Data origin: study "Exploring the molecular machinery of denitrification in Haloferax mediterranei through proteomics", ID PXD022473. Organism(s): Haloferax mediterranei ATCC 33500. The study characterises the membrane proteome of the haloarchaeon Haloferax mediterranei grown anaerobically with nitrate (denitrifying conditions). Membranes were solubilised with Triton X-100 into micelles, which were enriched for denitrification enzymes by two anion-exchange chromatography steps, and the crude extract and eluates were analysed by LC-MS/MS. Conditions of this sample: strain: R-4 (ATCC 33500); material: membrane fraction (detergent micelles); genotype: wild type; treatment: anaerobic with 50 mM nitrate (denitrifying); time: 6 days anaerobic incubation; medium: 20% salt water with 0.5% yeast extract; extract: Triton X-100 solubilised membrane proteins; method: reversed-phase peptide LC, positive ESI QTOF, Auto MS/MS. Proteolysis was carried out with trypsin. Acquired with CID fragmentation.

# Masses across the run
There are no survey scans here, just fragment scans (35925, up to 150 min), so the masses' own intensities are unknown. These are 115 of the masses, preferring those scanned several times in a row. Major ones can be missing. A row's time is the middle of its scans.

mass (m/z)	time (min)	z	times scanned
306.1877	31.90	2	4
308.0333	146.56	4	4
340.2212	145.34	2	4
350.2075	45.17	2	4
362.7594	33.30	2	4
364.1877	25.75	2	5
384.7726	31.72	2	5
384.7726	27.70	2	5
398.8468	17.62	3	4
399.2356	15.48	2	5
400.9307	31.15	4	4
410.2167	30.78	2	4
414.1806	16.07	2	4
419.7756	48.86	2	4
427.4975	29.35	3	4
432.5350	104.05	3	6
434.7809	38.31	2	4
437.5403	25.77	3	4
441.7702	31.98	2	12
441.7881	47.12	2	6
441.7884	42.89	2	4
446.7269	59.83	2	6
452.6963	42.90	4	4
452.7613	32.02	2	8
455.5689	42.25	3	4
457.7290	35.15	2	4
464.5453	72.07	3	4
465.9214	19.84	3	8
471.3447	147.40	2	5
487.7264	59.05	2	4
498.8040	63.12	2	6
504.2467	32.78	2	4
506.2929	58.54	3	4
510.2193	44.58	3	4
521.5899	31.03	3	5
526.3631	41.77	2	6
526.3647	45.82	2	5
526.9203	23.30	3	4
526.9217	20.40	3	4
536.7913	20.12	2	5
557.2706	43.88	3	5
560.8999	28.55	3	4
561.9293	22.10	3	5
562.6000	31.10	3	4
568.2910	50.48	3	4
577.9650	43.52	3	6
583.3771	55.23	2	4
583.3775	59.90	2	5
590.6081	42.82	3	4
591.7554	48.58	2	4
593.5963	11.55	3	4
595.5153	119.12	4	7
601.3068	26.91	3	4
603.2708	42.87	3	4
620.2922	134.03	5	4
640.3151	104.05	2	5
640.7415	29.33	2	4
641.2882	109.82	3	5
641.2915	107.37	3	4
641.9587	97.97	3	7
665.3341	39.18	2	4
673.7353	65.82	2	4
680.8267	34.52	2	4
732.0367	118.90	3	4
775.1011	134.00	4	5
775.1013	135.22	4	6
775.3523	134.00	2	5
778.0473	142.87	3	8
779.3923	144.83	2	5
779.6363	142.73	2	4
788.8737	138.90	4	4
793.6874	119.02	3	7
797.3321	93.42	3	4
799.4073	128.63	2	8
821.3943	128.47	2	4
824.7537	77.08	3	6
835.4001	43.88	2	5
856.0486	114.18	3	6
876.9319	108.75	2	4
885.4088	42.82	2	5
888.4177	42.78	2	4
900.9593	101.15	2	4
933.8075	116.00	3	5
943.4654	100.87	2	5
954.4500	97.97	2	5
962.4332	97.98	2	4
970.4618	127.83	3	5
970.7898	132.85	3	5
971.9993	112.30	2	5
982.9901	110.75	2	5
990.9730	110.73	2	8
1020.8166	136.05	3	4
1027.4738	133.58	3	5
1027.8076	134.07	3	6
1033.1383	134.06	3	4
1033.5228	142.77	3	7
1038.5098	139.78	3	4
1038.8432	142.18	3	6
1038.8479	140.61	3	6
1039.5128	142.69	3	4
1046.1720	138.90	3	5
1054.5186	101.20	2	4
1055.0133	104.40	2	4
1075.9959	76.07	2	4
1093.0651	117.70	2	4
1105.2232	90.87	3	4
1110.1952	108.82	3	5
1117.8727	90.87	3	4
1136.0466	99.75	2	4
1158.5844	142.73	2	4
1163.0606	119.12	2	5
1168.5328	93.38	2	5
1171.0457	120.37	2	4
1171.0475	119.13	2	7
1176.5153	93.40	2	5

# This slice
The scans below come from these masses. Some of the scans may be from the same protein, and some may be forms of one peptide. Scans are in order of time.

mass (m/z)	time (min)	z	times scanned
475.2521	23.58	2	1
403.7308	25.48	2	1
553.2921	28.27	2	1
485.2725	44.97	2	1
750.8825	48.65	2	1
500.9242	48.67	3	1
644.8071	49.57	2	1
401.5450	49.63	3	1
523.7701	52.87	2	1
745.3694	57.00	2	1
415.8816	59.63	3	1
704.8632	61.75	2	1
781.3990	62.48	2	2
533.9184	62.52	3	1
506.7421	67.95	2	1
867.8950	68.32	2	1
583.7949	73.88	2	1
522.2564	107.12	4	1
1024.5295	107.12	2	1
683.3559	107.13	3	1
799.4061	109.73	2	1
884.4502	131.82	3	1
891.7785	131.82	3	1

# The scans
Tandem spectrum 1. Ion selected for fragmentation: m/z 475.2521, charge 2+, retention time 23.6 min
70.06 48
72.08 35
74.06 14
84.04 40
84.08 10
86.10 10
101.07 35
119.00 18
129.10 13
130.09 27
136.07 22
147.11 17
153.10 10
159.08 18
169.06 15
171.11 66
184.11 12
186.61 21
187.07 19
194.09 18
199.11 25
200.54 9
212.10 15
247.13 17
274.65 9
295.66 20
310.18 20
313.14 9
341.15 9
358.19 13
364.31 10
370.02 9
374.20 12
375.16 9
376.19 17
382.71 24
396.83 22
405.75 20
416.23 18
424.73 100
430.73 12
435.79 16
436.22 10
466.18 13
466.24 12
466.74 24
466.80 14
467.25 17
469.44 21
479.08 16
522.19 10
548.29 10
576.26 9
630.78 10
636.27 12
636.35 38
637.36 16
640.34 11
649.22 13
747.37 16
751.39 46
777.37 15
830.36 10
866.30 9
Peptide call: TPNEVVYK (firm)
Protein: Poly(3-hydroxyalkanoate) polymerase subunit PhaC (phaC, I3R9Z4)
Peak identities:
  70.06 imm(P)
  72.08 imm(V)
  74.06 a1
  84.04 imm(E-H2O)
  129.10 y1-H2O
  130.09 y1-NH3
  136.07 imm(Y)
  147.11 y1
  171.11 a2
  199.11 b2
  310.18 y2
  341.15 PNE internal
  424.73 y7 2+
  466.24 parent-H2O 2+
  466.74 parent-NH3 2+
  637.36 y5
  640.34 b6
  751.39 y6

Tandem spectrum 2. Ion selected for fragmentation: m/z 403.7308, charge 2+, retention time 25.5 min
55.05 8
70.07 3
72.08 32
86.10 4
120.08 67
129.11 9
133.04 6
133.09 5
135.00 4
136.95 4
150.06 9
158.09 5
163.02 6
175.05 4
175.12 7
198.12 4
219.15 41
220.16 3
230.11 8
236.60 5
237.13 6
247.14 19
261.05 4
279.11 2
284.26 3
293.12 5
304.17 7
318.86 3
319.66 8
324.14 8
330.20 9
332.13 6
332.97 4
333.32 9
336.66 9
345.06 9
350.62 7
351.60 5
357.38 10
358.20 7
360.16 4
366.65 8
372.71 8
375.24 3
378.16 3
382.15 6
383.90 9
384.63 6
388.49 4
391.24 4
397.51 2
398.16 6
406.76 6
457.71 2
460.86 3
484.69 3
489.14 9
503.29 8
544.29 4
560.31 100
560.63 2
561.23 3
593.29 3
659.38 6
Peptide call: none found

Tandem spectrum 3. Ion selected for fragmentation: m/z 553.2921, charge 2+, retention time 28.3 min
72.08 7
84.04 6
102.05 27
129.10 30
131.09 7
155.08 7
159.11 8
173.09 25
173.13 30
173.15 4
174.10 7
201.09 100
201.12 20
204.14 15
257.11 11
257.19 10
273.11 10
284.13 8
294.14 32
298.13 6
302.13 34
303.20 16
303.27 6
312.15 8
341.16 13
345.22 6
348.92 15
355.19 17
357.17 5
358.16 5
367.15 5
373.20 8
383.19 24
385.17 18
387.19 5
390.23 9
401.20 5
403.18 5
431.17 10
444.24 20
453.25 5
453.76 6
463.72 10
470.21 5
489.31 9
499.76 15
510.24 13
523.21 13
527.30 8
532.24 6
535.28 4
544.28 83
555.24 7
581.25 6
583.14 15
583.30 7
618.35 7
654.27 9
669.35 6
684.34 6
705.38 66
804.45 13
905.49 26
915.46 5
Peptide call: AETVSEVSVGK (firm)
Protein: Poly(3-hydroxyalkanoate) polymerase subunit PhaC (phaC, I3R9Z4)
Peak identities:
  72.08 imm(V)
  102.05 imm(E)
  173.09 a2
  173.13 TV-CO internal
  201.09 b2
  201.12 TV internal
  204.14 y2
  284.13 b3-H2O
  302.13 b3
  303.20 y3
  373.20 y4-NH3
  383.19 b4-H2O
  390.23 y4
  401.20 b4
  403.18 SEVS internal
  444.24 y9-H2O 2+
  453.25 y9 2+
  489.31 y5
  544.28 parent-H2O 2+
  618.35 y6
  705.38 y7
  804.45 y8
  905.49 y9

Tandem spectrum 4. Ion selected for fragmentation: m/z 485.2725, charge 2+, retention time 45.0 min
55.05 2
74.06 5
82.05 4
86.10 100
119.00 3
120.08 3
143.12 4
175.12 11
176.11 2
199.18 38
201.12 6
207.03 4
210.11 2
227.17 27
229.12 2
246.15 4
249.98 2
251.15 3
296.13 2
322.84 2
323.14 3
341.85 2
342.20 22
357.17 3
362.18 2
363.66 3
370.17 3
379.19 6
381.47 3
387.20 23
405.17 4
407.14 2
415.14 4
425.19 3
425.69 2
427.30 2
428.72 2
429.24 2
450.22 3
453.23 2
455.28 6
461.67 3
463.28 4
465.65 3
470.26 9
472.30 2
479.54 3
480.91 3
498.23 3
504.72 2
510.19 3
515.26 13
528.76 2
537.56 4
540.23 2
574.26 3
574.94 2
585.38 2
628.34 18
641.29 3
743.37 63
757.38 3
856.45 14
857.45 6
Peptide call: ILDLQPDR (firm)
Protein: Poly(3-hydroxyalkanoate) polymerase subunit PhaC (phaC, I3R9Z4)
Peak identities:
  86.10 imm(L/I)
  175.12 y1
  199.18 a2
  201.12 LD-CO internal
  227.17 b2
  229.12 LD internal
  342.20 b3
  370.17 y3-NH3
  387.20 y3
  428.72 y7 2+
  455.28 b4
  470.26 LDLQ internal
  498.23 y4-NH3
  515.26 y4
  628.34 y5
  743.37 y6
  856.45 y7

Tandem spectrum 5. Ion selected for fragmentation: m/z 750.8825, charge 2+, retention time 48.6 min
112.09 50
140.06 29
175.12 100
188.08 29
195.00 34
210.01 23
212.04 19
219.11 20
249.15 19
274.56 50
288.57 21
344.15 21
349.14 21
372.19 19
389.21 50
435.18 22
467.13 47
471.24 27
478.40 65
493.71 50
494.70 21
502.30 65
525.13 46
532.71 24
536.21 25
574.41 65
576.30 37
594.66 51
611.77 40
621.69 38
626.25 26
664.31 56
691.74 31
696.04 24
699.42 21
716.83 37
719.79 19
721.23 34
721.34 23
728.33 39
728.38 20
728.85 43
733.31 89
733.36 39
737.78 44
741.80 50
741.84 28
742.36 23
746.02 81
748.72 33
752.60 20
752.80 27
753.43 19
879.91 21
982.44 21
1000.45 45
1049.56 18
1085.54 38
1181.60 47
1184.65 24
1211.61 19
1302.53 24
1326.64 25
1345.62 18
Peptide call: RQWEQAAELVDR (good)
Protein: Poly(3-hydroxyalkanoate) polymerase subunit PhaC (phaC, I3R9Z4)
Peak identities:
  112.09 imm(R-NH3)
  175.12 y1
  372.19 y3-NH3
  389.21 y3
  471.24 b3
  502.30 y4
  664.31 y11-NH3 2+
  728.33 b5
  742.36 parent-NH3 2+
  982.44 b8-NH3
  1211.61 b10
  1326.64 b11

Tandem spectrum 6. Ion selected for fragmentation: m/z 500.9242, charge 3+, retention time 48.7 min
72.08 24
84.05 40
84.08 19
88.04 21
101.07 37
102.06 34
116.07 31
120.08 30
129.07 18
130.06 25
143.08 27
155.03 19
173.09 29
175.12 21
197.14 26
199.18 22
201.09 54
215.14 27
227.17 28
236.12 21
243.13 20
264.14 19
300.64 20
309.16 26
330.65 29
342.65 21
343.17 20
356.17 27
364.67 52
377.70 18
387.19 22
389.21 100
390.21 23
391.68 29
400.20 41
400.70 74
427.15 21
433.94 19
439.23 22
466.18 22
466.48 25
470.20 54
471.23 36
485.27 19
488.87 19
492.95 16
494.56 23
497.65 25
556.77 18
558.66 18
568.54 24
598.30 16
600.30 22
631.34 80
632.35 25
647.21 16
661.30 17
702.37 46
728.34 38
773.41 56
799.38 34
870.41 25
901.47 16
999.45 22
Same neutral mass as scan 5, at another charge and at about the same time. Shared peaks include that scan's b5, y1 and y3.
Peptide call: RQWEQAAELVDR (firm)
Protein: Poly(3-hydroxyalkanoate) polymerase subunit PhaC (phaC, I3R9Z4)
Peak identities:
  72.08 imm(V)
  88.04 imm(D)
  101.07 imm(Q)
  175.12 y1
  236.12 b3 2+
  300.64 b4 2+
  343.17 y6-NH3 2+
  356.17 b5-NH3 2+
  364.67 b5 2+
  389.21 y3
  391.68 b6-NH3 2+
  400.20 b6 2+
  485.27 y4-NH3
  556.77 b9 2+
  600.30 b4
  631.34 y5
  702.37 y6
  728.34 b5
  773.41 y7
  799.38 b6
  870.41 b7
  901.47 y8
  999.45 b8

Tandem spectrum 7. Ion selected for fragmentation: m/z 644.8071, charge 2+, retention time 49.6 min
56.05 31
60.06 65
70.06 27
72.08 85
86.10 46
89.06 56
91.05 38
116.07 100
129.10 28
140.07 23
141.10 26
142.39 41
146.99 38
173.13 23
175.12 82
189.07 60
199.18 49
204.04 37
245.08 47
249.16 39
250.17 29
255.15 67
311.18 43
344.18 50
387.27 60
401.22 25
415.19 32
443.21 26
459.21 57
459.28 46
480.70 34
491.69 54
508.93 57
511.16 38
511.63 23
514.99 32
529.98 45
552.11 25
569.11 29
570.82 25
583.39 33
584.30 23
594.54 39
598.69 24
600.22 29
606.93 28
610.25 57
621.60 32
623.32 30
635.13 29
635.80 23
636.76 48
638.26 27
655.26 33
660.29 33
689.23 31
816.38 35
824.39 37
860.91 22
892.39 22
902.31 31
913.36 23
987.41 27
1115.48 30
Peptide call: no peptide assigned

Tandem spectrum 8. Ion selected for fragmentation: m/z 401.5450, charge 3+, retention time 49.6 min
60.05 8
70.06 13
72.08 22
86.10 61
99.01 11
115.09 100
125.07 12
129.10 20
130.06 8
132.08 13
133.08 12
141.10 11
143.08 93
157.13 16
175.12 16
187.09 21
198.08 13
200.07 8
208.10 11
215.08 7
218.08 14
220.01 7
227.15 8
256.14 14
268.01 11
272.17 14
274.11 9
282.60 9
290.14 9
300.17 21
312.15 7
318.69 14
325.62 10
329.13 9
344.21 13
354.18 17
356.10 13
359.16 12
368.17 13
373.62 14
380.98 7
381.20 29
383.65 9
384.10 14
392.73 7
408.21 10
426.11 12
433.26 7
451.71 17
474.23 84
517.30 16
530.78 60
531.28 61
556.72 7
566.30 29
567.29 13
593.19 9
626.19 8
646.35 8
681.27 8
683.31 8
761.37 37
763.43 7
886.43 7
Peptide call: AALWDEVKDR (firm)
Protein: Phosphate ABC transporter ATP-binding protein (pstB1, I3R762)
Peak identities:
  72.08 imm(V)
  86.10 imm(L/I)
  115.09 a2
  125.07 b2-H2O
  143.08 b2
  175.12 y1
  290.14 y2
  381.20 y6 2+
  474.23 y7 2+
  517.30 y4
  530.78 y8 2+
  531.28 y8 2+ isotope
  566.30 y9 2+
  646.35 y5
  761.37 y6

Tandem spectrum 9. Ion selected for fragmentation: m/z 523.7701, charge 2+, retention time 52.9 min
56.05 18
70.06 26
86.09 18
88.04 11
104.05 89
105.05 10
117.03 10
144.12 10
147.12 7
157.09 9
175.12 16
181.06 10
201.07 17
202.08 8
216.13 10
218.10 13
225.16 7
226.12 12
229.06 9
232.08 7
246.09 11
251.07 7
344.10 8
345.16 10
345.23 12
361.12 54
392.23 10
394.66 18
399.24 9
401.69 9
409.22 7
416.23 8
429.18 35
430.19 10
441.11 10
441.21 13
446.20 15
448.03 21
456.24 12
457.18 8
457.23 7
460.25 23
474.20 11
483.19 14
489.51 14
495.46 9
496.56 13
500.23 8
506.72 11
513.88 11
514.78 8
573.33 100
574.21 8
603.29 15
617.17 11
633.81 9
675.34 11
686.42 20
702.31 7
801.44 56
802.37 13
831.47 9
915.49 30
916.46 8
Peptide call: MNDLIDVAR (firm)
Protein: Phosphate ABC transporter ATP-binding protein (pstB1, I3R762)
Peak identities:
  86.09 imm(L/I)
  88.04 imm(D)
  104.05 imm(M)
  175.12 y1
  218.10 a2
  229.06 b2-NH3
  246.09 b2
  344.10 b3-NH3
  361.12 b3
  392.23 y7-H2O 2+
  457.18 b4-NH3
  457.23 DLID internal
  460.25 y4
  474.20 b4
  573.33 y5
  686.42 y6
  702.31 b6
  801.44 y7
  915.49 y8

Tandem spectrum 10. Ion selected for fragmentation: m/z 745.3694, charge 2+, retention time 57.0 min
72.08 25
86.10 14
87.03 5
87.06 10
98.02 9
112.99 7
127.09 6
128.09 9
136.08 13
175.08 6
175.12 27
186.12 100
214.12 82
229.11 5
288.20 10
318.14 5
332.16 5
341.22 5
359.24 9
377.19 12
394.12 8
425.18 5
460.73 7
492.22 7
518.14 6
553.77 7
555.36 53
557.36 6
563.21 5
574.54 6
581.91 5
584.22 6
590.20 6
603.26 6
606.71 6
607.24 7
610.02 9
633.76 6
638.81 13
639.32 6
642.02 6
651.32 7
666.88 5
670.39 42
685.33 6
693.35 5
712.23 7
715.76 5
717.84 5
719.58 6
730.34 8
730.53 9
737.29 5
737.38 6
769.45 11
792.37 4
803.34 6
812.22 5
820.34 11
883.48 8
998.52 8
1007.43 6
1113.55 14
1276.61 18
Peptide call: NVYDDNVDPVALR (firm)
Protein: Phosphate ABC transporter ATP-binding protein (pstB1, I3R762)
Peak identities:
  72.08 imm(V)
  86.10 imm(L/I)
  87.06 a1
  136.08 imm(Y)
  175.12 y1
  186.12 a2
  214.12 b2
  288.20 y2
  359.24 y3
  377.19 b3
  394.12 YDD internal
  492.22 b4
  555.36 y5
  607.24 b5
  638.81 y11 2+
  670.39 y6
  769.45 y7
  820.34 b7
  883.48 y8
  998.52 y9
  1113.55 y10
  1276.61 y11

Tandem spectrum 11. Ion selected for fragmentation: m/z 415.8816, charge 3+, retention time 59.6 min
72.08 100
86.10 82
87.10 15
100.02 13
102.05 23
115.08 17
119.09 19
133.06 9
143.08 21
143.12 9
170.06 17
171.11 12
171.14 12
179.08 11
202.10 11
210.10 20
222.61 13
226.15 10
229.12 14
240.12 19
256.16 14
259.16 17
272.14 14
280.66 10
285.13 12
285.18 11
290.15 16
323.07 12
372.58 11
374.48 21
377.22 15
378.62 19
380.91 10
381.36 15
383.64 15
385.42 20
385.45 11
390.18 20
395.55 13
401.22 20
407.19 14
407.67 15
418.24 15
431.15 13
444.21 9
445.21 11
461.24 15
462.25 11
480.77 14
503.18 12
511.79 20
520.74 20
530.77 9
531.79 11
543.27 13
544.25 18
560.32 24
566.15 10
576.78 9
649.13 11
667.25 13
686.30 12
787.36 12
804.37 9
Against scan 8, the neutral mass is about 43.01 Da heavier. Recurring here: scan 8's b2 and y2. Shifted by that mass: scan 8's y4 to 560.32, y6 to 804.37.
Peptide call: AALWDEVK[+43.0058]DR (good)
Protein: Phosphate ABC transporter ATP-binding protein (pstB1, I3R762)
Peak identities:
  72.08 imm(V)
  86.10 imm(L/I)
  87.10 imm(L/I) isotope
  143.08 b2
  222.61 y3-NH3 2+
  256.16 b3
  272.14 y4-NH3 2+
  280.66 y4 2+
  290.15 y2
  431.15 WDE internal
  444.21 y3-NH3
  461.24 y3
  543.27 y8-H2O 2+
  560.32 y4
  686.30 b6
  787.36 y6-NH3
  804.37 y6

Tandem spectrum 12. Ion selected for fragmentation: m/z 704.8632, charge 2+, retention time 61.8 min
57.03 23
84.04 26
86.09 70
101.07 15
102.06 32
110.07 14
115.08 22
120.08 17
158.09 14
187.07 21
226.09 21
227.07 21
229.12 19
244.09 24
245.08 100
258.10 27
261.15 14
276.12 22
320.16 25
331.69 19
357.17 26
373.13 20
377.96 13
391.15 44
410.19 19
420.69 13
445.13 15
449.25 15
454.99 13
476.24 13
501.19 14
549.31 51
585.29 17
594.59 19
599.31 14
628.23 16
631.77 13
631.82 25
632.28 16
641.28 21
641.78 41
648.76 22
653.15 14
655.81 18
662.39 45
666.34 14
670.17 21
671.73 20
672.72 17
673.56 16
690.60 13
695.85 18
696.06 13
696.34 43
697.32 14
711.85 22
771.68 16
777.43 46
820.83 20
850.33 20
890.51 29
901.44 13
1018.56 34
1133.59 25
Peptide call: HVQAILDLQDEGA (firm)
Protein: Probable urocanate hydratase (hutU, I3RB40)
Peak identities:
  84.04 imm(E-H2O)
  86.09 imm(L/I)
  101.07 imm(Q)
  102.06 imm(E)
  258.10 y3-H2O
  276.12 y3
  373.13 y4-H2O
  391.15 y4
  501.19 y5-H2O
  549.31 b5
  631.82 b11 2+
  632.28 y6
  662.39 b6
  695.85 parent-H2O 2+
  696.34 parent-NH3 2+
  777.43 b7
  890.51 b8
  1018.56 b9
  1133.59 b10

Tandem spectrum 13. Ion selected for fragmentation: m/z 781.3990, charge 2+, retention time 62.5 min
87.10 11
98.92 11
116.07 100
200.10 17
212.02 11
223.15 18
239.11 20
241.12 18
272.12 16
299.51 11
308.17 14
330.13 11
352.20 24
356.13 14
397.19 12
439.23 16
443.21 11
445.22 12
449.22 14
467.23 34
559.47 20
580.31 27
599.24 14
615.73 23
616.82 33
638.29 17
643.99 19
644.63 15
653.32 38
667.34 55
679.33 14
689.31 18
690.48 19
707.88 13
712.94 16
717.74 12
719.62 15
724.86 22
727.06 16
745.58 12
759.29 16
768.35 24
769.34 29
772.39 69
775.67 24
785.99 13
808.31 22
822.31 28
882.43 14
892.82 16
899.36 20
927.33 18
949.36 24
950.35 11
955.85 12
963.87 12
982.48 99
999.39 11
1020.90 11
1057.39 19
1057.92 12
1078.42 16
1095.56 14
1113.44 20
Peptide call: LDTHLTLDDYVTR (firm)
Protein: Poly(3-hydroxyalkanoate) polymerase subunit PhaC (phaC, I3R9Z4)
Peak identities:
  352.20 THL internal
  449.22 b4-H2O
  467.23 b4
  580.31 b5
  616.82 y10 2+
  653.32 y5
  667.34 y11 2+
  724.86 y12 2+
  768.35 y6
  772.39 parent-H2O 2+
  982.48 y8
  1095.56 y9

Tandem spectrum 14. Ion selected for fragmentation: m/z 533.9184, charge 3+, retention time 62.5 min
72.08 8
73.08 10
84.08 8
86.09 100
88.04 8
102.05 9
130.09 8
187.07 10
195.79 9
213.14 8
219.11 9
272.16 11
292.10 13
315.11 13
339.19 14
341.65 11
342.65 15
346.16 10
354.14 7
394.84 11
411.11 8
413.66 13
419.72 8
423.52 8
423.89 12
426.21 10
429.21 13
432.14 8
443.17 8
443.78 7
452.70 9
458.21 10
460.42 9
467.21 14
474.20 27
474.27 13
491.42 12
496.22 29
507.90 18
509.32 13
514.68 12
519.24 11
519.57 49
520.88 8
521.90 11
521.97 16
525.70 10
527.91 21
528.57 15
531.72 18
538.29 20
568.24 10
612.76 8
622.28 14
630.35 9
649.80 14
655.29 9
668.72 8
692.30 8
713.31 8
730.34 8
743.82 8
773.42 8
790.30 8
Peptide call: no confident match

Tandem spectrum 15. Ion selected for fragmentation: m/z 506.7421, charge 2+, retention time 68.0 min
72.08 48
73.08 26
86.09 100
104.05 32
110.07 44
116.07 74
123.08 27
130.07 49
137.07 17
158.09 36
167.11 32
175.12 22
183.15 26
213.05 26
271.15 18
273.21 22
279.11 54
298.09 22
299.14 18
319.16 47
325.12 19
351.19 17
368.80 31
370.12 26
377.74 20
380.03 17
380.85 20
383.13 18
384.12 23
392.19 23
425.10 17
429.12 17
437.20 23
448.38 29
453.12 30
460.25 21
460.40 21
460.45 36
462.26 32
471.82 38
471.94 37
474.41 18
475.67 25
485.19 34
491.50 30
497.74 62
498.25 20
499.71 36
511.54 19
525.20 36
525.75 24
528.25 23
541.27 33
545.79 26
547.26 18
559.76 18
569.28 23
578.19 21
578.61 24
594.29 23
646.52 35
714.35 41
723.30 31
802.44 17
Peptide call: unknown

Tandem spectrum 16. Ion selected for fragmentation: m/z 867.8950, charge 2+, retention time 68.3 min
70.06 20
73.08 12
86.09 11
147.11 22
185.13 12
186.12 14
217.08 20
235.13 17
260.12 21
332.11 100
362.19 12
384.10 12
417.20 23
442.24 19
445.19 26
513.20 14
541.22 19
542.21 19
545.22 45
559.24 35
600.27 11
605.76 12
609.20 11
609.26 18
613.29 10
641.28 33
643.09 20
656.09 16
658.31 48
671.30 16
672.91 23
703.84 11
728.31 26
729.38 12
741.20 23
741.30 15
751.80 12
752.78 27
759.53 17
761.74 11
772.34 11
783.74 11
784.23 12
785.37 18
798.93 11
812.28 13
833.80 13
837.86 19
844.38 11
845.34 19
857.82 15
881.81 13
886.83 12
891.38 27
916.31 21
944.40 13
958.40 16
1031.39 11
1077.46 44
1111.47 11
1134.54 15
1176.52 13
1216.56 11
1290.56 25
Peptide call: SEDINVWYGDDHALT (good)
Protein: Phosphate ABC transporter ATP-binding protein (pstB1, I3R762)
Peak identities:
  86.09 imm(L/I)
  217.08 b2
  332.11 b3
  417.20 a4
  445.19 b4
  541.22 b5-H2O
  542.21 b5-NH3
  559.24 b5
  641.28 b6-NH3
  658.31 b6
  671.30 y6
  728.31 y7
  751.80 b13 2+
  844.38 b7
  891.38 y8
  1077.46 y9
  1176.52 y10
  1290.56 y11

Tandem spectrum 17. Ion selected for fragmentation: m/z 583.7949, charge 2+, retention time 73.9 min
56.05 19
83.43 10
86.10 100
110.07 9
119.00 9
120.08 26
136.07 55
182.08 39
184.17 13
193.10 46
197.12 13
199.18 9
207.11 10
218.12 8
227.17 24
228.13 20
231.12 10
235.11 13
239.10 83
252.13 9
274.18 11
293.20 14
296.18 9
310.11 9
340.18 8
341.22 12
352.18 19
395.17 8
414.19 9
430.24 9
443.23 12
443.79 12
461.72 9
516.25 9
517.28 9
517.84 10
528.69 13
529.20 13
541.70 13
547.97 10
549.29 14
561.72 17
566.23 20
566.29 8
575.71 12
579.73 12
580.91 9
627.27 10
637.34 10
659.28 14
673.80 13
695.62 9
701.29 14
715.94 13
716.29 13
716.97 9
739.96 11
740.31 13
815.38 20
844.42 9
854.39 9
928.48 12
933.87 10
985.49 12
Peptide call: none found

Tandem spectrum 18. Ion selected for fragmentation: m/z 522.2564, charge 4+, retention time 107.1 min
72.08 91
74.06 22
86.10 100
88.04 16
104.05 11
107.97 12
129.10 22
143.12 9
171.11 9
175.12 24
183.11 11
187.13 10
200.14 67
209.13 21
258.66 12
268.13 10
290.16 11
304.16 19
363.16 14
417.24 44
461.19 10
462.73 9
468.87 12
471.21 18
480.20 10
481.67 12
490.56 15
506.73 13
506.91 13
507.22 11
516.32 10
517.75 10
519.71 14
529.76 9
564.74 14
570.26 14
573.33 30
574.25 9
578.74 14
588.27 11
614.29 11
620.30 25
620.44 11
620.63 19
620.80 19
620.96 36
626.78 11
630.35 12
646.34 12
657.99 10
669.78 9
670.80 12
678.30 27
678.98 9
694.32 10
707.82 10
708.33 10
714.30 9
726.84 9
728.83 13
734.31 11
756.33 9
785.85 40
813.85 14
Peptide call: NLGLMAAGLVFDDTGGVLER and a potassium ion in place of a proton (+37.956 Da), position not fixed by the fragments (tentative)
Protein: Poly(3-hydroxyalkanoate) polymerase subunit PhaC (phaC, I3R9Z4), if the peptide is right
Peak identities:
  72.08 imm(V)
  86.10 imm(L/I)
  88.04 imm(D)
  104.05 imm(M)
  143.12 LG-CO internal
  171.11 LG internal
  175.12 y1
  200.14 a2
  209.13 y3 2+
  258.66 y4 2+
  268.13 b3-NH3
  304.16 y2
  417.24 y3
  516.32 y4
  517.75 parent-H2O 4+
  564.74 y10-H2O 2+
  573.33 y5
  630.35 y6
  708.33 y13 2+

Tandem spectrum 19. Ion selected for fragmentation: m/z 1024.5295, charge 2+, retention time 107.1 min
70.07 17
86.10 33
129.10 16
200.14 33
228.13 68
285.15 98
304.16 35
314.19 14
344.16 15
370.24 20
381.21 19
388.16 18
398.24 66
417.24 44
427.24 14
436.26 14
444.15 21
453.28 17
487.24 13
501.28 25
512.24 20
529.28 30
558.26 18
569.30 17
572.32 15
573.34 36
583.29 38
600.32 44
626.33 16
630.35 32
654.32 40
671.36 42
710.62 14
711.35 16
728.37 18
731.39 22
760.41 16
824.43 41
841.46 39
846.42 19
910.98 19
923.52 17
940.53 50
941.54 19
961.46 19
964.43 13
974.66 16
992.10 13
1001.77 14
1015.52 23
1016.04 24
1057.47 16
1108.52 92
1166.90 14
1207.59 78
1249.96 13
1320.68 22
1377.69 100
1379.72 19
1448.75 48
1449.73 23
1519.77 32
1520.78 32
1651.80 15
Peptide call: NLGLMAAGLVFDDTGGVLER (firm)
Protein: Poly(3-hydroxyalkanoate) polymerase subunit PhaC (phaC, I3R9Z4)
Peak identities:
  86.10 imm(L/I)
  200.14 a2
  228.13 b2
  285.15 b3
  304.16 y2
  370.24 a4
  381.21 b4-NH3
  398.24 b4
  417.24 y3
  529.28 b5
  572.32 a6
  573.34 y5
  583.29 b6-NH3
  600.32 b6
  630.35 y6
  654.32 b7-NH3
  671.36 b7
  711.35 b8-NH3
  728.37 b8
  824.43 b9-NH3
  841.46 b9
  846.42 y8
  910.98 y18 2+
  923.52 b10-NH3
  940.53 b10
  961.46 y9
  1015.52 parent-H2O 2+
  1108.52 y10
  1207.59 y11
  1320.68 y12
  1377.69 y13
  1448.75 y14
  1519.77 y15
  1520.78 y15 isotope

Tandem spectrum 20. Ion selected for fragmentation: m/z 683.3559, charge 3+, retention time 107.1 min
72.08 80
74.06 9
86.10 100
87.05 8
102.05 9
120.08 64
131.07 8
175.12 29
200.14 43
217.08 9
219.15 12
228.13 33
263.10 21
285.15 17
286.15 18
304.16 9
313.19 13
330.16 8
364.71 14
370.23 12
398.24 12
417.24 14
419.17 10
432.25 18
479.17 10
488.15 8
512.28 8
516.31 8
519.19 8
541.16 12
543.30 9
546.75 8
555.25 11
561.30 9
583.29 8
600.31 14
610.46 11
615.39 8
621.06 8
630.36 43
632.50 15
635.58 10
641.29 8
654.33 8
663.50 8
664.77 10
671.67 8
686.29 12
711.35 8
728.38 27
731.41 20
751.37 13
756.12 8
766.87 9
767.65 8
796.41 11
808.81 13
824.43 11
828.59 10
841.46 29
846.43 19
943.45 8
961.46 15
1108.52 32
The same neutral mass as scan 19, at another charge and at about the same time. Shared peaks include that scan's b8, b9, y2, y3, y6, y8, y9 and y10.
Peptide call: NLGLMAAGLVFDDTGGVLER (firm)
Protein: Poly(3-hydroxyalkanoate) polymerase subunit PhaC (phaC, I3R9Z4)
Peak identities:
  72.08 imm(V)
  74.06 imm(T)
  86.10 imm(L/I)
  87.05 a1
  102.05 imm(E)
  120.08 imm(F)
  175.12 y1
  200.14 a2
  217.08 DT internal
  228.13 b2
  285.15 b3
  286.15 y2-H2O
  304.16 y2
  398.24 b4
  417.24 y3
  516.31 y4
  583.29 b6-NH3
  600.31 b6
  630.36 y6
  654.33 b7-NH3
  711.35 b8-NH3
  728.38 b8
  731.41 y7
  824.43 b9-NH3
  841.46 b9
  846.43 y8
  943.45 y9-H2O
  961.46 y9
  1108.52 y10

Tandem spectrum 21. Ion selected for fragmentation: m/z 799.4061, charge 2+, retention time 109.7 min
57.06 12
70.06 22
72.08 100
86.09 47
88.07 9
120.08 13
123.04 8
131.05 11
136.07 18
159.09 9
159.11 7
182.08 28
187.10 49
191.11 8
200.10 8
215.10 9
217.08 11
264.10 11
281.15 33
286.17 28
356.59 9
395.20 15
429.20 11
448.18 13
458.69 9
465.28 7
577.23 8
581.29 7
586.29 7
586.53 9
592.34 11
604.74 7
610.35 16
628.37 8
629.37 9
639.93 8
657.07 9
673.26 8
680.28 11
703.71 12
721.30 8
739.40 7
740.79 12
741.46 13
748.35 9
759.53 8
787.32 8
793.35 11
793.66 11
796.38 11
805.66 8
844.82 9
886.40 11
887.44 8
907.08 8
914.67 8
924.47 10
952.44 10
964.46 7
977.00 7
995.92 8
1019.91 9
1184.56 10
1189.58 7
Peptide call: SVVQTLLEQGFDVY (firm)
Protein: Poly(3-hydroxyalkanoate) polymerase subunit PhaC (phaC, I3R9Z4)
Peak identities:
  72.08 imm(V)
  86.09 imm(L/I)
  120.08 imm(F)
  136.07 imm(Y)
  159.11 a2
  182.08 y1
  187.10 b2
  215.10 DV internal
  281.15 y2
  286.17 b3
  448.18 QGFD internal
  610.35 b6-H2O
  628.37 b6
  741.46 b7
  952.44 y8-H2O
  1184.56 y10

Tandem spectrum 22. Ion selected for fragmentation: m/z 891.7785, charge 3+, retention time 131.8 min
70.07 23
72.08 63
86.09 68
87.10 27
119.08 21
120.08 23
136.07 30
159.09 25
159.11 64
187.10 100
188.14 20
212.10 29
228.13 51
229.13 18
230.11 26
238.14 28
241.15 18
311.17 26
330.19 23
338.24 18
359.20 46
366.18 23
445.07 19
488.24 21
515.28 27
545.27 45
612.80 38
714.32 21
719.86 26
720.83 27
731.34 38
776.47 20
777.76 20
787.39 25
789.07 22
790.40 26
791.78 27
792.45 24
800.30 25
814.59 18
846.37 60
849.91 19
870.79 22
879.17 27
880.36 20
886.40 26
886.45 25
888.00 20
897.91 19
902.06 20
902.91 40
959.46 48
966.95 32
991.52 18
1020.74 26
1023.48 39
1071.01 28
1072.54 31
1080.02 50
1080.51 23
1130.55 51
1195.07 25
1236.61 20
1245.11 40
Peptide call: SVVQTLLEQGFDVYLIDWGEPSR + a sodium ion in place of a proton (+21.982 Da) (site open) (good)
Protein: Poly(3-hydroxyalkanoate) polymerase subunit PhaC (phaC, I3R9Z4)
Peak identities:
  70.07 imm(P)
  72.08 imm(V)
  86.09 imm(L/I)
  120.08 imm(F)
  136.07 imm(Y)
  159.09 imm(W)
  159.11 a2
  228.13 VQ internal
  359.20 y3
  366.18 y6 2+
  488.24 y4
  515.28 b5
  545.27 y5
  714.32 y6-NH3
  731.34 y6
  846.37 y7
  959.46 y8
  966.95 y16 2+
  1023.48 y17 2+
  1071.01 y18-H2O 2+
  1072.54 y9
  1080.02 y18 2+
  1130.55 y19 2+

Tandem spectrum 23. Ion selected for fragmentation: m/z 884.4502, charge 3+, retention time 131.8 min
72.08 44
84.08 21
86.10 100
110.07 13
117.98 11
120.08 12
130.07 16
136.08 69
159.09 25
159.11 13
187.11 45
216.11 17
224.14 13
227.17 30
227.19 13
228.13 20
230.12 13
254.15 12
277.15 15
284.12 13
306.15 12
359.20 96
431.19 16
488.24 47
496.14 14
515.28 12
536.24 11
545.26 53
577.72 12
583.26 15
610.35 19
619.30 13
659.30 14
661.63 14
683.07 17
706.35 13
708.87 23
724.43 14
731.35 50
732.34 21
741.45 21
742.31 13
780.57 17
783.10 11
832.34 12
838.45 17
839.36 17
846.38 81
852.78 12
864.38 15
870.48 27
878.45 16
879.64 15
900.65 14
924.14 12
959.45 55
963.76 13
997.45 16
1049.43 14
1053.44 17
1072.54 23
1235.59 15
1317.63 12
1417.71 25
Against scan 22, this peptide measures about 21.98 Da lighter. Shared peaks include scan 22's b5, y3, y4, y5, y6, y7, y8 and y9.
Peptide call: SVVQTLLEQGFDVYLIDWGEPSR (firm)
Protein: Poly(3-hydroxyalkanoate) polymerase subunit PhaC (phaC, I3R9Z4)
Peak identities:
  72.08 imm(V)
  86.10 imm(L/I)
  120.08 imm(F)
  136.08 imm(Y)
  159.09 imm(W)
  159.11 a2
  187.11 b2
  228.13 VQ internal
  277.15 YL internal
  284.12 GEP internal
  359.20 y3
  488.24 y4
  515.28 b5
  545.26 y5
  610.35 b6-H2O
  724.43 b7-NH3
  731.35 y6
  741.45 b7
  846.38 y7
  870.48 b8
  878.45 parent-H2O 3+
  959.45 y8
  1072.54 y9
  1235.59 y10
  1317.63 y11-NH3

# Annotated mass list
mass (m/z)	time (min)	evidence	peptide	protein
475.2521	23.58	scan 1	TPNEVVYK	phaC
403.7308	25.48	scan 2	unassigned	-
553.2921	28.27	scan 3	AETVSEVSVGK	phaC
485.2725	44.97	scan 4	ILDLQPDR	phaC
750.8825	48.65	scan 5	RQWEQAAELVDR	phaC
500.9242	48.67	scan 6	RQWEQAAELVDR	phaC
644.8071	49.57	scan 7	unassigned	-
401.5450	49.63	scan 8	AALWDEVKDR	pstB1
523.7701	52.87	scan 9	MNDLIDVAR	pstB1
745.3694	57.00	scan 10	NVYDDNVDPVALR	pstB1
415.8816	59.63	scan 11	AALWDEVK[+43.0058]DR	pstB1
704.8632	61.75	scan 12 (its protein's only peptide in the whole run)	HVQAILDLQDEGA	hutU (rests on one peptide)
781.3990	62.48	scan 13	LDTHLTLDDYVTR	phaC
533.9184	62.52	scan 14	unassigned	-
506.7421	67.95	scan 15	unassigned	-
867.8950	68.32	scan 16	SEDINVWYGDDHALT	pstB1
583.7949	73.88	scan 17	unassigned	-
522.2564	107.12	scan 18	NLGLMAAGLVFDDTGGVLER, carrying a potassium ion in place of a proton (+37.956 Da) at an undetermined site (only a guess)	phaC, if the peptide is right
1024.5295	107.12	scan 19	NLGLMAAGLVFDDTGGVLER	phaC
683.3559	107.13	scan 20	NLGLMAAGLVFDDTGGVLER	phaC
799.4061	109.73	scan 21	SVVQTLLEQGFDVY	phaC
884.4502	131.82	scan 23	SVVQTLLEQGFDVYLIDWGEPSR	phaC
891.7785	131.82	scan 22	SVVQTLLEQGFDVYLIDWGEPSR + a sodium ion in place of a proton (+21.982 Da) (site open)	phaC

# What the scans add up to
- Scans 1, 3, 4, 5, 6, 13, 19, 20, 21, 22 and 23: 8 peptides of Poly(3-hydroxyalkanoate) polymerase subunit PhaC (phaC, I3R9Z4). These scans cover residues 13-24, 32-50, 83-126 and 169-188 of its 492 residues. Scan 18 may belong here too.
- Scans 8, 9, 10, 11 and 16: 4 peptides of Phosphate ABC transporter ATP-binding protein (pstB1, I3R762). These scans cover residues 53-67, 99-107, 118-130 and 175-184 of its 296 residues.